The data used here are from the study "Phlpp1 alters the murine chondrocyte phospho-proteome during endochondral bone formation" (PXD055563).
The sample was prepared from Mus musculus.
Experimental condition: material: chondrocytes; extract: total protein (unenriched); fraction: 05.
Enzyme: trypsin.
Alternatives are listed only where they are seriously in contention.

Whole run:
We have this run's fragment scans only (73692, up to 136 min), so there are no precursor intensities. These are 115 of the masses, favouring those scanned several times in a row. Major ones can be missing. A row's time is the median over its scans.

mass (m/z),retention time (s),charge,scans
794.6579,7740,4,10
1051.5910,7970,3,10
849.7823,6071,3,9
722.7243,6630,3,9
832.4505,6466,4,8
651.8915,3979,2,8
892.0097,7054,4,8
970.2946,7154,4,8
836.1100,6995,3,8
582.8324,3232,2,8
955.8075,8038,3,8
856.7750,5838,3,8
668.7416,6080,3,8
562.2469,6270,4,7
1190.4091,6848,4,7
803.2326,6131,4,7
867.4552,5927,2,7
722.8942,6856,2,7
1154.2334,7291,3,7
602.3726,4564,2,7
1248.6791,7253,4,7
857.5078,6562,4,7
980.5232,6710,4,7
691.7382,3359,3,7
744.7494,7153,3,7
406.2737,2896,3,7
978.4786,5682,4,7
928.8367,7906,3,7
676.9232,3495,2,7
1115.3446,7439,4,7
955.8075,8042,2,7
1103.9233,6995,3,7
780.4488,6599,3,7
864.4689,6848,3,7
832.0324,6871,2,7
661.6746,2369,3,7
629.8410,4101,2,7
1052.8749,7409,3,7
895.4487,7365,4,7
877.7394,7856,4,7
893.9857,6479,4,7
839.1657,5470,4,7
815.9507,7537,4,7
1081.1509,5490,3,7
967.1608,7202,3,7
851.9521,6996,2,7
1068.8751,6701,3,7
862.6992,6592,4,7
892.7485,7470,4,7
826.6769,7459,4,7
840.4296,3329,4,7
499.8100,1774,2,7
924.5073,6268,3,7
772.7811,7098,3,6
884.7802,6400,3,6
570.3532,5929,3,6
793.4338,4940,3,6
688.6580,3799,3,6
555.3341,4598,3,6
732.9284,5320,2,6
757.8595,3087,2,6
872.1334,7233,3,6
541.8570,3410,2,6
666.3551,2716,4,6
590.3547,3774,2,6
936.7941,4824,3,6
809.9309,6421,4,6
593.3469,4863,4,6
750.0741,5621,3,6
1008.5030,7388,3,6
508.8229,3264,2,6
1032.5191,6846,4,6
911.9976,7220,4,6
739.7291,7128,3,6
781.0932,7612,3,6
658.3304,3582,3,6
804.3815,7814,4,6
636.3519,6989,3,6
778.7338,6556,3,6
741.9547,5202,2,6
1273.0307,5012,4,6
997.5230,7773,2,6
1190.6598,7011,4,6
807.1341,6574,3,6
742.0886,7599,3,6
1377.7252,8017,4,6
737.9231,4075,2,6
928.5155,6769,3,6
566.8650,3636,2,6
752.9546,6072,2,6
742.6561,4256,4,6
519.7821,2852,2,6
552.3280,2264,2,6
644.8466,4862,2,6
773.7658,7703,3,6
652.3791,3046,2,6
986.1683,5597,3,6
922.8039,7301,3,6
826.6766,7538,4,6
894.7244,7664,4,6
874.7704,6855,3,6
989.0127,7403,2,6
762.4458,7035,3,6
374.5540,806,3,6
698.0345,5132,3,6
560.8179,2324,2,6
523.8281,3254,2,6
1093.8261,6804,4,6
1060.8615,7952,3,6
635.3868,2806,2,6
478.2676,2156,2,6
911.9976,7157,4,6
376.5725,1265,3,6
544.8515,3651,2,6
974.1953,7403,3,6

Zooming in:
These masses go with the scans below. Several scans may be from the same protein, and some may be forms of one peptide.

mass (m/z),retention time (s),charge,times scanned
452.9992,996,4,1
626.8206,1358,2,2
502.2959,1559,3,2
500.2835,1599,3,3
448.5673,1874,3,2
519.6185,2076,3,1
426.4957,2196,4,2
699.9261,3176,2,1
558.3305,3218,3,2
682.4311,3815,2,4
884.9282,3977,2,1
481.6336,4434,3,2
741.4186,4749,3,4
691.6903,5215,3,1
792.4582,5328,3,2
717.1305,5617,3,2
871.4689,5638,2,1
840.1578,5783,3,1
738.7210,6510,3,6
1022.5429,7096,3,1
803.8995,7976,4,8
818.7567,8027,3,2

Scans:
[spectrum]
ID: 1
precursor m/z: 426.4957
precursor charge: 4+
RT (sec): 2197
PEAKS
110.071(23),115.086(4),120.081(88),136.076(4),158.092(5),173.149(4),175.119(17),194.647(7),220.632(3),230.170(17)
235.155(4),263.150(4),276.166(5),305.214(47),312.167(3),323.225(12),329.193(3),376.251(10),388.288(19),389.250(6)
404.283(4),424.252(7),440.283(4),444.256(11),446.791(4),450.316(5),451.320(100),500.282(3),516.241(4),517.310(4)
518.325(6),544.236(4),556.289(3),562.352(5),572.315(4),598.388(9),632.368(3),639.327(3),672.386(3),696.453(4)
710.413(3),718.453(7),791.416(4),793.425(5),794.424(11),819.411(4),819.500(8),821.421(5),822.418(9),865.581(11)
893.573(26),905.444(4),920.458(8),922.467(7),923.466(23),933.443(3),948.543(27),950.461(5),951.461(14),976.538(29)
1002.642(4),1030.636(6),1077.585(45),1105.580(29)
Marked peaks:
y1: 451.320
y2: 598.388
b2: 562.352
b3: 718.453
b4++: 424.252
b5: 976.538
b6: 1105.580
a5: 948.543
a6: 1077.585
int EREE: 544.236
imm. F: 120.081
intact tag: 305.214
Sequence: K[TMTpro]EREEEFK[TMTpro] - 0.80 or [TMTpro]-KEREEEFK[TMTpro] - 0.10
The peaks do not settle the modification site.

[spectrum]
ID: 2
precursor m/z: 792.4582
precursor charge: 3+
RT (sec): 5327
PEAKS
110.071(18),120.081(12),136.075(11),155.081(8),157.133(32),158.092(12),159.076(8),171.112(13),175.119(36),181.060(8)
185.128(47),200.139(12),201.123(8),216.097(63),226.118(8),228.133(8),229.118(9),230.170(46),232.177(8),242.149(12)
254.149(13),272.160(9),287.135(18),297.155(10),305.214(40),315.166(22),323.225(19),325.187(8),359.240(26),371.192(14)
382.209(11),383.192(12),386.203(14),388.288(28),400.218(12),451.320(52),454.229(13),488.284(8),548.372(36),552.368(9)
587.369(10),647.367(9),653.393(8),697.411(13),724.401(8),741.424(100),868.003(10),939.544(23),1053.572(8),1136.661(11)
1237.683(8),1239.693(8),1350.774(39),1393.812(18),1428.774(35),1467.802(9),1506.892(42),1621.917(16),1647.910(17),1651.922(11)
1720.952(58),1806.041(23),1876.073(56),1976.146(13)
Marked peaks:
y1: 175.119
y3: 359.240
y4: 488.284
y7: 741.424
y8++: 587.369
y10: 1393.812
y10++: 697.411
y11: 1506.892
y12: 1621.917
y13++: 868.003
y14: 1806.041
y16: 1976.146
b2: 185.128
b3: 272.160
b4: 400.218
y1-NH3: 158.092
y7-NH3: 724.401
b3-H2O: 254.149
b4-H2O: 382.209
b4-NH3: 383.192
a2: 157.133
int VAA: 242.149
int ASQ: 287.135
int SQV-H2O: 297.155
int SQV: 315.166
int AALD: 371.192
int ASQV: 386.203
int PGVEA: 454.229
int GYK[TMTpro]: 653.393
imm. Y: 136.075
intact tag: 305.214
Sequence: IASQVAALDLGYK[TMTpro]PGVEAIR - 0.99

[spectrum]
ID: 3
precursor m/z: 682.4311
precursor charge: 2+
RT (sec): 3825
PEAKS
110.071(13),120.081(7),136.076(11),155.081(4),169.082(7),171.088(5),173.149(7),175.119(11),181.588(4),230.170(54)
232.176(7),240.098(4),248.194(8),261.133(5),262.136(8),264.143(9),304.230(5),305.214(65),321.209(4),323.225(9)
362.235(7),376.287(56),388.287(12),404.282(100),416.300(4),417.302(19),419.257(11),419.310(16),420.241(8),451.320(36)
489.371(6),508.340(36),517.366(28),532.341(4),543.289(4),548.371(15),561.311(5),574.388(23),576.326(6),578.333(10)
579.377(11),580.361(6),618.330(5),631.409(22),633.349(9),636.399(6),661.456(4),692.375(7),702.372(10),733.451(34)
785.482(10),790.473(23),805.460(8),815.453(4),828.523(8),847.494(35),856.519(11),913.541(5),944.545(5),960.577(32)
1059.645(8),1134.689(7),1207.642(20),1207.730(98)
Marked peaks:
y1: 451.320
y2: 579.377
y4: 790.473
y5: 847.494
y6: 960.577
b1: 404.282
b2: 517.366
b3: 574.388
b5: 785.482
b6: 913.541
a1: 376.287
a2: 489.371
intact tag: 305.214
Sequence: [TMTpro]-VLGPNQK[TMTpro] - 0.99

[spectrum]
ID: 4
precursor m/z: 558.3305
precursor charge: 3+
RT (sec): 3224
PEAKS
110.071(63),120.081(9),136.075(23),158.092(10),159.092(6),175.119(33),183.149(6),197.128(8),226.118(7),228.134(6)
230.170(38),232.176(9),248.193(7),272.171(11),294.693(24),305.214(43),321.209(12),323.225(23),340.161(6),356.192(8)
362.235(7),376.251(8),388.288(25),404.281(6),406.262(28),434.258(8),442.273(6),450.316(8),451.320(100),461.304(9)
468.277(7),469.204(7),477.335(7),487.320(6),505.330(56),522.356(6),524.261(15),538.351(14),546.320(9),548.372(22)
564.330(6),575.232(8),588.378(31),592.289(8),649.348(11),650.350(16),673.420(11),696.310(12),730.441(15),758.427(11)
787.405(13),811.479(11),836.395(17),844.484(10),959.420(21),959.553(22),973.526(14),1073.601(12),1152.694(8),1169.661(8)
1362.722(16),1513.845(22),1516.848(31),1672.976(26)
Marked peaks:
y1: 175.119
y8: 811.479
b6: 959.553
b7: 1073.601
y1-NH3: 158.092
b5-H2O: 844.484
b8-NH3: 1169.661
p: 1672.976
intact tag: 305.214
Sequence: [TMTpro]-RVQSSPNLLAAGR - 0.90

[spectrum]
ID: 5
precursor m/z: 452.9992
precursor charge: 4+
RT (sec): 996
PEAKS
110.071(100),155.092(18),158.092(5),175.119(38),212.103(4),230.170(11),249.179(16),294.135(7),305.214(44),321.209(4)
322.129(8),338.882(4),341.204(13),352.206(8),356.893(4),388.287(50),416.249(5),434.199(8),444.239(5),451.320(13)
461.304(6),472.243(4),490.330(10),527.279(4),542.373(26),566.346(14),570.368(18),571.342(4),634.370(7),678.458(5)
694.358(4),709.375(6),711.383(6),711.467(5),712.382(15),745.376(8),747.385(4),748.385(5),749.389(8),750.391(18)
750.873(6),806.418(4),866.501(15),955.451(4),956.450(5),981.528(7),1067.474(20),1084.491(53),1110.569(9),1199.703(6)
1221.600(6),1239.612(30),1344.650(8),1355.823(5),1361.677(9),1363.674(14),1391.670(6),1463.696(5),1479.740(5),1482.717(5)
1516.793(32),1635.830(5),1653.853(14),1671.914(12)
Marked peaks:
y1: 175.119
y4: 434.199
y5: 866.501
y6: 981.528
y7: 1110.569
y8: 1239.612
y9: 1671.914
b2: 570.368
b5++: 472.243
y1-NH3: 158.092
y8-H2O: 1221.600
b3-H2O++: 341.204
a2: 542.373
int K[TMTpro]EED: 806.418
imm. H: 110.071
intact tag: 305.214
Sequence: HK[TMTpro]EEDK[TMTpro]GSDR - 0.99

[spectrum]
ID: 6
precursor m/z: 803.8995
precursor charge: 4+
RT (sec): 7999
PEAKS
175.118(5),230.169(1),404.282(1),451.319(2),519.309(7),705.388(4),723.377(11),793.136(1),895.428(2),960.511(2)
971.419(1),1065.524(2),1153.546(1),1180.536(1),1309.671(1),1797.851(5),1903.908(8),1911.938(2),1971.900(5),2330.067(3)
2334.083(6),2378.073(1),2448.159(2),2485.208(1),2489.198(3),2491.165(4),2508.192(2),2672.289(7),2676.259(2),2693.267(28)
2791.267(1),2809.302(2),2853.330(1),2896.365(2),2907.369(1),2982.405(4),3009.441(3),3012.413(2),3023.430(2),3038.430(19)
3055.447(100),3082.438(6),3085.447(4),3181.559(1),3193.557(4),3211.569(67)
Marked peaks: -
Sequence: unassigned

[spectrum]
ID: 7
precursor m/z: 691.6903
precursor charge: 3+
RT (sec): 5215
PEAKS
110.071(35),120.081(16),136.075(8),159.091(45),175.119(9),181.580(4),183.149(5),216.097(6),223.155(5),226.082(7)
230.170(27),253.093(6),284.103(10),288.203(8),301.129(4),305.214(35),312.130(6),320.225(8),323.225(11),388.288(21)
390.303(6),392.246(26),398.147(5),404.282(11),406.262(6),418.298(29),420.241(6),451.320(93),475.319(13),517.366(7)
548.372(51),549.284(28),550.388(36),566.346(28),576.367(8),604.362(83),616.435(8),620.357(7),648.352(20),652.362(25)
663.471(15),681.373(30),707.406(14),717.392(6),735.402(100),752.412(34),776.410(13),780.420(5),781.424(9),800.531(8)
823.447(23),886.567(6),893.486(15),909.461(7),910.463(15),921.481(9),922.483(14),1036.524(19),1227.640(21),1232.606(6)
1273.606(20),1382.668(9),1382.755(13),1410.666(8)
Marked peaks:
y1: 451.320
y2: 566.346
y3: 681.373
y4: 752.412
y5: 823.447
b1: 418.298
b2: 475.319
b3: 604.362
b4: 735.402
b5: 921.481
b4-H2O: 717.392
b8-H2O: 1232.606
a1: 390.303
a3: 576.367
a4: 707.406
a5: 893.486
int NT: 216.097
int WN: 301.129
imm. W: 159.091
intact tag: 305.214
Sequence: [TMTpro]-LGEMWNNTAADDK[TMTpro] - 0.99
Probably co-isolated: [TMTpro]-SPYQEFTDHLVK[TMTpro] (3+, m/z 691.38): y2 550.388, b3 652.362, y3 663.471, b4 780.420, y4 800.531, b5 909.461

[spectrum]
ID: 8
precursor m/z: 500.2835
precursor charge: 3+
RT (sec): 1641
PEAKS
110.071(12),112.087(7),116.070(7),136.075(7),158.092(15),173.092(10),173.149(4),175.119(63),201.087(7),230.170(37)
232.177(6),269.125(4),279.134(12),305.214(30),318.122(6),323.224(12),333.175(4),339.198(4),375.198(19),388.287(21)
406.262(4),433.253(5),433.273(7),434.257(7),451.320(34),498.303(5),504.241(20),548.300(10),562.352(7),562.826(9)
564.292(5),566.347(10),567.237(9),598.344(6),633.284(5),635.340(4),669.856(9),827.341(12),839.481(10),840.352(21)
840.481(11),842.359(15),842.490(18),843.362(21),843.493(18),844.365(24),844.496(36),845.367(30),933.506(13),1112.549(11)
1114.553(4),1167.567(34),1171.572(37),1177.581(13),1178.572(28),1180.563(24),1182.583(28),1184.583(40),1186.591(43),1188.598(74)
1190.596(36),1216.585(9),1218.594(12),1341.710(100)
Marked peaks:
y1: 175.119
y3: 375.198
y4: 504.241
y5: 633.284
b1: 434.257
b3++: 498.303
b4++: 562.826
b5++: 598.344
y1-NH3: 158.092
a1: 406.262
imm. R-NH3: 112.087
intact tag: 305.214
Sequence: [TMTpro]-EK[TMTpro]EEAER - 0.90

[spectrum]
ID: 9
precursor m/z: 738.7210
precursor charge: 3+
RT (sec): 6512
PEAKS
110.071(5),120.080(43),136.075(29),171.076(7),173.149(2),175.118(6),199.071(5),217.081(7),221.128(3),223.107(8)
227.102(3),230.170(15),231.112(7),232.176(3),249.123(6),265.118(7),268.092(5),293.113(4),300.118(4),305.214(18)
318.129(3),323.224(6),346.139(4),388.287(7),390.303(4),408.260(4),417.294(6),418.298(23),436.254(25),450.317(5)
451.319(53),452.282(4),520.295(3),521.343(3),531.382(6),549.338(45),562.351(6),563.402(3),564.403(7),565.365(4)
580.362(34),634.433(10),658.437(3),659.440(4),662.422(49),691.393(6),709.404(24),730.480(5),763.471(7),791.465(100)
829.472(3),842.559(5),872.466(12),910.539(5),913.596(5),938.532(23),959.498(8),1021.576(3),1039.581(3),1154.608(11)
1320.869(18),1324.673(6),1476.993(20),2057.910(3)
Marked peaks:
y1: 451.319
y2: 580.362
y3: 709.404
y4: 872.466
y5: 959.498
b1: 436.254
b2: 549.338
b3: 662.422
b4: 791.465
b5: 938.532
b6: 1039.581
b7: 1154.608
y2-H2O: 562.351
y3-H2O: 691.393
b6-H2O: 1021.576
b9-H2O: 1324.673
a1: 408.260
a2: 521.343
a3: 634.433
a4: 763.471
a5: 910.539
int TD-H2O: 199.071
int TD: 217.081
int FT-CO: 221.128
int FT-H2O: 231.112
int FT: 249.123
int YE-CO: 265.118
int YE: 293.113
int TDT-H2O: 300.118
int TDT: 318.129
imm. F: 120.080
imm. Y: 136.075
intact tag: 305.214
Sequence: [TMTpro]-MLLEFTDTSYEEK[TMTpro] - 0.99

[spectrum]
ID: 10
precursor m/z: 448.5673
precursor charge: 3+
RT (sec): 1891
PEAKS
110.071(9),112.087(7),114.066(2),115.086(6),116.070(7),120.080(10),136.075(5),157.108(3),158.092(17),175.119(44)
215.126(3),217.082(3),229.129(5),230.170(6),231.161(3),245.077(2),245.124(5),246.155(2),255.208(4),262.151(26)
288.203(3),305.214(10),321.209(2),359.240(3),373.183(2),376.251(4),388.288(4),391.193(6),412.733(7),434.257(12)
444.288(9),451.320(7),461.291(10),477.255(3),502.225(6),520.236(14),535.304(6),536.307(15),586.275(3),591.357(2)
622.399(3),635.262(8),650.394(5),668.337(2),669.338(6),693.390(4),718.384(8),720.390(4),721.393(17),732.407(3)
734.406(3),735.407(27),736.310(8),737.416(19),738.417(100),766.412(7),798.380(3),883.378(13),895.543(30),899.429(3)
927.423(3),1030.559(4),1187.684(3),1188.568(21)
Marked peaks:
y1: 175.119
y2: 262.151
y3: 391.193
y4: 520.236
y5: 635.262
y6: 736.310
y7: 883.378
b1++: 231.161
b4++: 412.733
b5++: 477.255
y1-H2O: 157.108
y1-NH3: 158.092
y2-NH3: 245.124
y3-H2O: 373.183
y4-H2O: 502.225
b2-NH3: 591.357
imm. R-NH3: 112.087
imm. F: 120.080
intact tag: 305.214
Sequence: [TMTpro]-RFTDEESR - 0.99

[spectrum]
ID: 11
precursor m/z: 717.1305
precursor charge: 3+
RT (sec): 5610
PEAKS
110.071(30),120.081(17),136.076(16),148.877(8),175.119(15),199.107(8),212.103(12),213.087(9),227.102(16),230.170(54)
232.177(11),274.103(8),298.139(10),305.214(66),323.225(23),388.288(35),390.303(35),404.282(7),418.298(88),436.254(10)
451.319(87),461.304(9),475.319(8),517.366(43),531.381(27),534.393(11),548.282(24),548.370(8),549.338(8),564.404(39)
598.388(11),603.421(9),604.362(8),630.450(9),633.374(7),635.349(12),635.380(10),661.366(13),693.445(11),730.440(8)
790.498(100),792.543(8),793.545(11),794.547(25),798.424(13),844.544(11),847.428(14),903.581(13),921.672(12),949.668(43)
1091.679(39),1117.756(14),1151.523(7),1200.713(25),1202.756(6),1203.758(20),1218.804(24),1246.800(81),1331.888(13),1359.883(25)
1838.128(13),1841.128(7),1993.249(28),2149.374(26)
Marked peaks:
y1: 451.319
y2: 564.404
y3: 693.445
y4: 790.498
y5: 903.581
y8: 1200.713
b1: 418.298
b2: 517.366
b3: 949.668
b5: 1117.756
b6: 1246.800
b7: 1359.883
a1: 390.303
a3: 921.672
a6: 1218.804
a7: 1331.888
p: 2149.374
int PE-CO: 199.107
int PE: 227.102
int PAE: 298.139
int K[TMTpro]PAE: 730.440
intact tag: 305.214
Sequence: [TMTpro]-LVK[TMTpro]PAEIPELK[TMTpro] - 0.99
Probably co-isolated: [TMTpro]-MLQDDEDTVHLPFER (3+, m/z 717.02): y1 175.119, y4 548.282, b2 549.338, y5 661.366, y6 798.424, b7 1151.523

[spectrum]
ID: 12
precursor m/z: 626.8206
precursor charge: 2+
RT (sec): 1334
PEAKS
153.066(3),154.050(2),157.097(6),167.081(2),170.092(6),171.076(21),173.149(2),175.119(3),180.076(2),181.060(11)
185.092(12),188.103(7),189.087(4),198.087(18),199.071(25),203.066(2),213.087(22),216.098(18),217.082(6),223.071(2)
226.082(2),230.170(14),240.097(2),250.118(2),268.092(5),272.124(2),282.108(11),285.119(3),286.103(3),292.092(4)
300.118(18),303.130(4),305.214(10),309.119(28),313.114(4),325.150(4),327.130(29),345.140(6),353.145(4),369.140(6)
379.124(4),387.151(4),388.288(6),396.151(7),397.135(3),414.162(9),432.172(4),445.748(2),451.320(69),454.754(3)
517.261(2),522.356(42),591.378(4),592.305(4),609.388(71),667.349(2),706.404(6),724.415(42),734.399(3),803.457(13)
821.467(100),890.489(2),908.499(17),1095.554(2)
Marked peaks:
y1: 451.320
y2: 522.356
y3: 609.388
y4: 724.415
y5: 821.467
y6: 908.499
y6++: 454.754
b2: 217.082
b3: 345.140
b4: 432.172
y3-H2O: 591.378
y4-H2O: 706.404
y5-H2O: 803.457
y6-H2O: 890.489
y6-H2O++: 445.748
b2-H2O: 199.071
b3-H2O: 327.130
b4-H2O: 414.162
a2: 189.087
int SP-CO: 157.097
int SP-H2O: 167.081
int SP: 185.092
int SQ-CO: 188.103
int SQ-H2O: 198.087
int DS: 203.066
int PD: 213.087
int SQ: 216.098
int SPD-H2O: 282.108
int SQS-H2O: 285.119
int SPD: 300.118
int SQS: 303.130
int SPDS: 387.151
intact tag: 305.214
Sequence: ESQSPDSAK[TMTpro] - 0.99

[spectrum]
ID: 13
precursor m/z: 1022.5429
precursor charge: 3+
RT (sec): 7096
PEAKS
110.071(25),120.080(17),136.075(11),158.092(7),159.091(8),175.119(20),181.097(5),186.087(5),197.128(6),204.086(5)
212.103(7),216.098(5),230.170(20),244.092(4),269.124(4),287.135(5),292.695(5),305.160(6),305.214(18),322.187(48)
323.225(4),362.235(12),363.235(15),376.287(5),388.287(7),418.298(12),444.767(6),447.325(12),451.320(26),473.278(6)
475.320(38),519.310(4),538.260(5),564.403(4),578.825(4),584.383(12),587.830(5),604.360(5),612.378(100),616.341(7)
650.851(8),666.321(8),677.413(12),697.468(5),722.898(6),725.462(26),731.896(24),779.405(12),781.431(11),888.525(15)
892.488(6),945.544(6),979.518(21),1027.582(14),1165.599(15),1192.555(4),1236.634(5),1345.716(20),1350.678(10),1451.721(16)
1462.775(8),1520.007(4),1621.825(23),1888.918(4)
Marked peaks:
y1: 175.119
y2: 322.187
y4: 538.260
y5: 666.321
y6: 779.405
y7: 892.488
y8: 979.518
y9: 1165.599
y10: 1236.634
y11: 1350.678
y12: 1451.721
y14: 1621.825
b1: 362.235
b2: 475.320
b3: 612.378
b4: 725.462
b4++: 363.235
b5: 888.525
b5++: 444.767
b6: 945.544
b6++: 473.278
b8++: 587.830
b9++: 616.341
b10: 1345.716
b11++: 722.898
y1-NH3: 158.092
y2-NH3: 305.160
b8-H2O++: 578.825
a2: 447.325
a3: 584.383
a4: 697.468
int QG: 186.087
int TN: 216.098
int GTQ-H2O: 269.124
int GTQ: 287.135
imm. H: 110.071
imm. F: 120.080
imm. Y: 136.075
imm. W: 159.091
intact tag: 305.214
Sequence: [TMTpro]-GLHLYGTQGNVGLTNAWSIIQTDFR - 0.99

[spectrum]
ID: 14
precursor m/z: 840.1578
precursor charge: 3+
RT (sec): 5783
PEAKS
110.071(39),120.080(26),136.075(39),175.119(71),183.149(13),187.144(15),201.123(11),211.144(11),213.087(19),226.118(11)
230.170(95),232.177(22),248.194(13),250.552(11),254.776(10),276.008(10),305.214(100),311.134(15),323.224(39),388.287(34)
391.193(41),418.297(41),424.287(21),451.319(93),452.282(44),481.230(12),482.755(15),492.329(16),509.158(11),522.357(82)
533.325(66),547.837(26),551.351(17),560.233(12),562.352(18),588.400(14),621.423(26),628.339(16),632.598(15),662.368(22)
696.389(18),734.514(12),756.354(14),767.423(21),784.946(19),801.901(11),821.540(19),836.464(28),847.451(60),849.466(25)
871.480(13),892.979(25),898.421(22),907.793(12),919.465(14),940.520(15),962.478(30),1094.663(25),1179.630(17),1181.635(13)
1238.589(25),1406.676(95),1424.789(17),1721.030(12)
Marked peaks:
y1: 451.319
y2: 522.357
y3: 621.423
y4: 734.514
y5: 821.540
y10: 1424.789
b1: 418.297
b2: 533.325
b3: 662.368
b4: 1094.663
b4++: 547.837
b8++: 784.946
b9++: 849.466
b10++: 892.979
b11-H2O++: 940.520
imm. F: 120.080
intact tag: 305.214
Sequence: [TMTpro]-LDEK[TMTpro]PETFESLVAK[TMTpro] - 0.99

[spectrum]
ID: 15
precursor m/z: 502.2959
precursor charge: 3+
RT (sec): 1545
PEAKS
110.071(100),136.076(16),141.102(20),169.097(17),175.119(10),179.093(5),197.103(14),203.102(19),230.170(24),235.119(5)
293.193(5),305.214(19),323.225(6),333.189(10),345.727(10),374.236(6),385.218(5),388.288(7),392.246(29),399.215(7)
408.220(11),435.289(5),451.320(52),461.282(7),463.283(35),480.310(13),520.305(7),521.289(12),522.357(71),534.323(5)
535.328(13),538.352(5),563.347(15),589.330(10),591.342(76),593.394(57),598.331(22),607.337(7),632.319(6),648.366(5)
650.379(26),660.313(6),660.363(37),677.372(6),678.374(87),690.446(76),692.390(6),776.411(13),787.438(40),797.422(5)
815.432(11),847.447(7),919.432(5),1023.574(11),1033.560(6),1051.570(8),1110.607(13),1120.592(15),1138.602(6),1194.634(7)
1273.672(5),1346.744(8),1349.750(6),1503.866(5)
Marked peaks:
y1: 451.320
y2: 522.357
y3: 593.394
y4: 690.446
y4++: 345.727
b1: 392.246
b2: 463.283
b3: 591.342
b4: 678.374
b5: 815.432
b5++: 408.220
b4-H2O: 660.363
b5-H2O: 797.422
b5-H2O++: 399.215
a2: 435.289
a3: 563.347
a4: 650.379
a5: 787.438
int PA-CO: 141.102
int PA: 169.097
int HP: 235.119
imm. H: 110.071
intact tag: 305.214
Sequence: [TMTpro]-SAQSHPAAK[TMTpro] - 0.99

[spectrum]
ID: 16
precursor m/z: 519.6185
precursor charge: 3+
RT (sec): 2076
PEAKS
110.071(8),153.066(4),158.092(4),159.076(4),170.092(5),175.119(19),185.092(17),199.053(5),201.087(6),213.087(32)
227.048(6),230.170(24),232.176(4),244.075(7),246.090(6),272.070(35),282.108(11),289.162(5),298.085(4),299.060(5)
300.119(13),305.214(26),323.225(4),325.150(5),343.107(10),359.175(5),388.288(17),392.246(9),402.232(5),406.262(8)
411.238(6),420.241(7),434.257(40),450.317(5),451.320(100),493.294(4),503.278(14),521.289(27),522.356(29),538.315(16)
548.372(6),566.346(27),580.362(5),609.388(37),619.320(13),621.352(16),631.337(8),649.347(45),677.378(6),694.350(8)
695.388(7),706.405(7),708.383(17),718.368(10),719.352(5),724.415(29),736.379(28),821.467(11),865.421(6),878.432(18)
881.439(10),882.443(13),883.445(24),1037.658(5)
Compared with scan 12, the neutral mass is about 304.21 Da heavier. Recurring here: scan 12's y1, y2, y3, y4 and y5. Shifted by that mass: scan 12's b2 to 521.289, b3 to 649.347, b4 to 736.379.
Marked peaks:
y1: 451.320
y2: 522.356
y3: 609.388
y4: 724.415
y5: 821.467
y5++: 411.238
b1: 434.257
b2: 521.289
b3: 649.347
b4: 736.379
y4-H2O: 706.405
y5-H2O++: 402.232
b2-H2O: 503.278
b3-H2O: 631.337
b4-H2O: 718.368
b4-NH3: 719.352
a1: 406.262
a2: 493.294
a3: 621.352
a4: 708.383
int SA: 159.076
int SP: 185.092
int PD: 213.087
int SPD-H2O: 282.108
int SPD: 300.119
intact tag: 305.214
Sequence: [TMTpro]-ESQSPDSAK[TMTpro] - 0.99

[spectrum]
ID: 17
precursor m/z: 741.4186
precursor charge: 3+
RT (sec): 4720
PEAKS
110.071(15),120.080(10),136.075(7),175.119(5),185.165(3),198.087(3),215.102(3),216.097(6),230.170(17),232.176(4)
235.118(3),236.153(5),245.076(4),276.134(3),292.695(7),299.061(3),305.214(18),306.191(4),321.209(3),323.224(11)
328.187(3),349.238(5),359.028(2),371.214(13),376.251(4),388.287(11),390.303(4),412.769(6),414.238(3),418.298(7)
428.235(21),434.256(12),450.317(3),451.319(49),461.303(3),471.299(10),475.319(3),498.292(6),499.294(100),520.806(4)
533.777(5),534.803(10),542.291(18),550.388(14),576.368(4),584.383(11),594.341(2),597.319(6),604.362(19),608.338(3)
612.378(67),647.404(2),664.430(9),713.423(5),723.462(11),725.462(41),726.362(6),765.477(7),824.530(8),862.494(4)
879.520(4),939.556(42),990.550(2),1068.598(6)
Marked peaks:
y1: 451.319
y2: 550.388
y3: 664.430
y4: 765.477
y5: 879.520
b2: 499.294
b3: 612.378
b4: 725.462
b5: 824.530
b5++: 412.769
b6: 939.556
b7: 1068.598
b7++: 534.803
b8++: 608.338
y3-NH3: 647.404
y6-NH3: 990.550
a2: 471.299
a3: 584.383
int NT-H2O: 198.087
int VD: 215.102
int NT: 216.097
int DE: 245.076
int FQ: 276.134
int LVD: 328.187
imm. H: 110.071
imm. F: 120.080
intact tag: 305.214
Sequence: [TMTpro]-GHILVDEFQNTNVK[TMTpro] - 0.99

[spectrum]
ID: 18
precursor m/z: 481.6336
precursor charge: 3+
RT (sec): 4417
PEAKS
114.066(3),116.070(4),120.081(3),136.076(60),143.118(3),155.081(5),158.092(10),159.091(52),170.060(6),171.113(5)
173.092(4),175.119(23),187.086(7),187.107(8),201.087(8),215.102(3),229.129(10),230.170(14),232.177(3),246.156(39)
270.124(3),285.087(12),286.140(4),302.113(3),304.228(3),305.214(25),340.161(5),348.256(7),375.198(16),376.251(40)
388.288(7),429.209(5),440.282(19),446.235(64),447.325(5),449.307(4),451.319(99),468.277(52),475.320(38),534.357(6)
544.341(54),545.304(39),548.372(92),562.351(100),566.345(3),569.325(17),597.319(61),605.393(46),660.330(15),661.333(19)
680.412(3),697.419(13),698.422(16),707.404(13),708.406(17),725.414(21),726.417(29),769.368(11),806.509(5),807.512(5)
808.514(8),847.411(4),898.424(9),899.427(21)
Marked peaks:
y1: 451.319
y2: 548.372
y3: 605.393
b1: 376.251
b2: 475.320
b3: 562.351
b4: 725.414
b3-H2O: 544.341
b4-H2O: 707.404
a1: 348.256
a2: 447.325
a3: 534.357
a4: 697.419
int LG-CO: 143.118
int GP: 155.081
int LG: 171.113
int VS: 187.107
imm. Y: 136.076
intact tag: 305.214
Sequence: [TMTpro]-AVSYLGPK[TMTpro] - 0.99

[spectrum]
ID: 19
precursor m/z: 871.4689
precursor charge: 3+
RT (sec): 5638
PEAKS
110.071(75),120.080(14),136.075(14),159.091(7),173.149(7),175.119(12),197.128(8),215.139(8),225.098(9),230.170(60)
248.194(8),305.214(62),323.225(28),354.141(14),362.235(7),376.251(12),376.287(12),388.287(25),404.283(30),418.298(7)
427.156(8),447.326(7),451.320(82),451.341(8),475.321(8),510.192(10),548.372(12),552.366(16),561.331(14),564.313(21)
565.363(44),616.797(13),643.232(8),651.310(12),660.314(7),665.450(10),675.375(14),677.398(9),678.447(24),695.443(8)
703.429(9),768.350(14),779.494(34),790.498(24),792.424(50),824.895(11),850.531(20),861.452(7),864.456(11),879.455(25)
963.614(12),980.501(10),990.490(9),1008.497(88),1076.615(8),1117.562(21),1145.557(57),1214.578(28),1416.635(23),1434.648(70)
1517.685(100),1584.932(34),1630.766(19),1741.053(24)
Marked peaks:
y1: 451.320
y2: 565.363
y3: 678.447
y4: 779.494
y5: 850.531
y6: 963.614
b1: 404.283
b2: 564.313
b3: 677.398
b4: 792.424
b5: 879.455
b6: 1008.497
b7: 1145.557
b8++: 616.797
b9++: 660.314
b10: 1434.648
b11++: 768.350
b12++: 824.895
b5-H2O: 861.452
b6-H2O: 990.490
b8-H2O: 1214.578
b9-H2O++: 651.310
b10-H2O: 1416.635
b11-H2O: 1517.685
b12-H2O: 1630.766
a1: 376.287
a6: 980.501
a7: 1117.562
int TL-H2O: 197.128
int TL: 215.139
int HS: 225.098
int SEH: 354.141
int HSSD: 427.156
imm. H: 110.071
intact tag: 305.214
Sequence: [TMTpro]-VC[Carbamidomethyl]IDSEHSSDTLLATLNK[TMTpro] picked at isotope +1 - 0.99

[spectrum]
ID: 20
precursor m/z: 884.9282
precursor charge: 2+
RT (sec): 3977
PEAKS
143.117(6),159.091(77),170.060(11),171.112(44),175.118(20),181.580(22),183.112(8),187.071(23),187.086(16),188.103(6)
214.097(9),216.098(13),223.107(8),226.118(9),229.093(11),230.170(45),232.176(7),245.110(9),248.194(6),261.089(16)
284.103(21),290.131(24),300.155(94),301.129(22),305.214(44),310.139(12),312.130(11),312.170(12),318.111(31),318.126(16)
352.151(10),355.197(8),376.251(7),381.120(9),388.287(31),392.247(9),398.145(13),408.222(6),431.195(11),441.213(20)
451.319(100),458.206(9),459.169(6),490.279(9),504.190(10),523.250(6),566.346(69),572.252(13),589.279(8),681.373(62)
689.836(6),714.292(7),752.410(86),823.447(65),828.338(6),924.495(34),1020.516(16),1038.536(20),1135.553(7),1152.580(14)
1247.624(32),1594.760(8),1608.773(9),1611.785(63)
Against scan 7, this peptide measures about 304.21 Da lighter. Shared peaks include that scan's y1, y2, y3, y4 and y5. Moved by the same mass: scan 7's b2 to 171.112, b3 to 300.155, b4 to 431.195.
Marked peaks:
y1: 451.319
y2: 566.346
y3: 681.373
y4: 752.410
y5: 823.447
y6: 924.495
y7: 1038.536
y8: 1152.580
b2: 171.112
b3: 300.155
b4: 431.195
y8-NH3: 1135.553
b6-NH3: 714.292
b7-NH3: 828.338
a2: 143.117
int GE: 187.071
int NT-CO: 188.103
int NT: 216.098
int NN: 229.093
int EM: 261.089
int MW-CO: 290.131
int WN: 301.129
int GEM: 318.111
int MW: 318.126
int GEMW: 504.190
imm. W: 159.091
intact tag: 305.214
Sequence: LGEMWNNTAADDK[TMTpro] - 0.99

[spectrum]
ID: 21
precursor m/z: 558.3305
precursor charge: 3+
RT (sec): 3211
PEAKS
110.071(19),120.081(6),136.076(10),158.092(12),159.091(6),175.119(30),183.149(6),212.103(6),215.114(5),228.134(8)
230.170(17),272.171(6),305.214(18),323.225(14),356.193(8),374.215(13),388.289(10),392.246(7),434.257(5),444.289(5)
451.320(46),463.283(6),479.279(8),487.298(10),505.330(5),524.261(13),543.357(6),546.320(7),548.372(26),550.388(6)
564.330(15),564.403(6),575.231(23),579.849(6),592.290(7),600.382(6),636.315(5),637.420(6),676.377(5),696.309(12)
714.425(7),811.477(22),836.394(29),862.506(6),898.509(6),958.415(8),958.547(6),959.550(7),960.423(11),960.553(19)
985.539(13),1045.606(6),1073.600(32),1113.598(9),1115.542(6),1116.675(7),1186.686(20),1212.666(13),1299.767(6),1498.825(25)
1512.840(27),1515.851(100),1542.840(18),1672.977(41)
Same precursor as scan 4 and at about the same time. Recurring here: scan 4's b6, b7, y1 and y8.
Marked peaks:
y1: 175.119
y4: 374.215
y5: 487.298
y6: 600.382
y7: 714.425
y8: 811.477
y9: 898.509
y10: 985.539
y11: 1113.598
y12: 1212.666
b5: 862.506
b6: 959.550
b7: 1073.600
b8: 1186.686
b9: 1299.767
y1-NH3: 158.092
y2-NH3: 215.114
b2-NH3: 543.357
a7: 1045.606
p: 1672.977
intact tag: 305.214
Sequence: [TMTpro]-RVQSSPNLLAAGR - 0.99

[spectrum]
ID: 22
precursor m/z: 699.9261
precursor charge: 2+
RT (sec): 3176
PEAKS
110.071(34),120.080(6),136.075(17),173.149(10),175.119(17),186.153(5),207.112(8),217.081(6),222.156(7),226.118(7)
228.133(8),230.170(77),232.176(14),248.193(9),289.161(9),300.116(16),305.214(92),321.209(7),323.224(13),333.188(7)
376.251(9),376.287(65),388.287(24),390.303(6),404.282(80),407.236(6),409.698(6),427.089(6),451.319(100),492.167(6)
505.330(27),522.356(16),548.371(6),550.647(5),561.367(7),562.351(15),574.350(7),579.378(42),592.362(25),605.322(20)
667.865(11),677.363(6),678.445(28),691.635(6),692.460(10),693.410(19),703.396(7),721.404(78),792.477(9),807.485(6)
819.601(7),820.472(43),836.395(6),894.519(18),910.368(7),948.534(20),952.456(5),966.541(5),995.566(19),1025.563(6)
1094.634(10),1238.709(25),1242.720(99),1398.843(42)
Marked peaks:
y1: 451.319
y2: 579.378
y3: 678.445
y4: 807.485
y5: 894.519
y6: 995.566
b1: 404.282
b2: 505.330
b3: 592.362
b4: 721.404
b5: 820.472
b6: 948.534
y2-H2O: 561.367
y2-NH3: 562.351
b3-H2O: 574.350
b4-H2O: 703.396
a1: 376.287
a4: 693.410
a5: 792.477
p: 1398.843
int SE: 217.081
int VQ: 228.133
intact tag: 305.214
Sequence: [TMTpro]-VTSEVQK[TMTpro] - 0.99

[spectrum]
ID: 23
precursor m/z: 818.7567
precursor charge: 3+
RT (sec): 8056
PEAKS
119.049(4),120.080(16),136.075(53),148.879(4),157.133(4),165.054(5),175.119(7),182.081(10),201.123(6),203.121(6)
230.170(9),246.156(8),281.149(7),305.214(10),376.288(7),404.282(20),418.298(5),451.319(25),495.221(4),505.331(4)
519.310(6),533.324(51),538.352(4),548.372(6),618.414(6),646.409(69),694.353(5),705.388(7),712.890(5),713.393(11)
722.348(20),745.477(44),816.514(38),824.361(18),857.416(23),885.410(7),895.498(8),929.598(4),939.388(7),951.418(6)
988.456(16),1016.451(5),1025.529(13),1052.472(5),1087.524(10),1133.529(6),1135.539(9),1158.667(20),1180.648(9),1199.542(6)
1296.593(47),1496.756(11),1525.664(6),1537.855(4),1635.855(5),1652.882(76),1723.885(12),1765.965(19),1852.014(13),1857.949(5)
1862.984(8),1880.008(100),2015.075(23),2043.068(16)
Marked peaks: -
Sequence: not identified

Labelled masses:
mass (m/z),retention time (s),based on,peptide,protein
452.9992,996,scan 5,HK[TMTpro]EEDK[TMTpro]GSDR,Bclaf1
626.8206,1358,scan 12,ESQSPDSAK[TMTpro],a variant or close relative of Sorbs2
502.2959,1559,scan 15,[TMTpro]-SAQSHPAAK[TMTpro],Sorbs2
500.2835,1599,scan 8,[TMTpro]-EK[TMTpro]EEAER,Slc4a7 (or a close relative)
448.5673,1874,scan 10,[TMTpro]-RFTDEESR,Bclaf1
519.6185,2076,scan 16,[TMTpro]-ESQSPDSAK[TMTpro],a variant or close relative of Sorbs2
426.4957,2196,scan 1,K[TMTpro]EREEEFK[TMTpro] (site uncertain),Bclaf1
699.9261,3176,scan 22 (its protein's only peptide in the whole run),[TMTpro]-VTSEVQK[TMTpro],Pola1 (rests on one peptide)
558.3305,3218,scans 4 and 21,[TMTpro]-RVQSSPNLLAAGR,Sorbs2
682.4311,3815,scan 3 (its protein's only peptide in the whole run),[TMTpro]-VLGPNQK[TMTpro],Mtmr10 (rests on one peptide)
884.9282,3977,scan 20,LGEMWNNTAADDK[TMTpro],Hmgb1
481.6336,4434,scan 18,[TMTpro]-AVSYLGPK[TMTpro],Atox1
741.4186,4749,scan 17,[TMTpro]-GHILVDEFQNTNVK[TMTpro],Gsr
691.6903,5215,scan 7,[TMTpro]-LGEMWNNTAADDK[TMTpro],Hmgb1
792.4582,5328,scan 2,IASQVAALDLGYK[TMTpro]PGVEAIR,Ndufs1
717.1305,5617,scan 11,[TMTpro]-LVK[TMTpro]PAEIPELK[TMTpro],Slc4a1ap
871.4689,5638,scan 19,[TMTpro]-VC[Carbamidomethyl]IDSEHSSDTLLATLNK[TMTpro] picked at isotope +1,Atox1
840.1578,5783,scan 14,[TMTpro]-LDEK[TMTpro]PETFESLVAK[TMTpro],Slc4a1ap
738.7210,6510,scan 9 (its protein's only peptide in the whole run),[TMTpro]-MLLEFTDTSYEEK[TMTpro],Gstm5 (rests on one peptide)
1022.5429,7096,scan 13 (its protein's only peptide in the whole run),[TMTpro]-GLHLYGTQGNVGLTNAWSIIQTDFR,Tspan4 (rests on one peptide)
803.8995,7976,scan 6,no label,-
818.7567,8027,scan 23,no label,-

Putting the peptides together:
- Scans 1, 5 and 10: 3 peptides of Bcl-2-associated transcription factor 1 (Bclaf1, Q8K019). These scans cover residues 337-344, 476-485 and 770-777 of its 919 residues.
- Scans 4, 12, 15, 16 and 21: 3 peptides of Sorbin and SH3 domain-containing protein 2 (Sorbs2, Q3UTJ2) or of its close relatives.
- Scans 11 and 14: 2 peptides of Solute carrier family 4 (anion exchanger), member 1, adaptor protein (Slc4a1ap, E9PX68). These scans cover residues 438-451 and 523-533 of its 744 residues.
- Scans 18 and 19: 2 peptides of Copper transport protein ATOX1 (Atox1, O08997). These scans cover residues 40-57 and 61-68 of its 68 residues.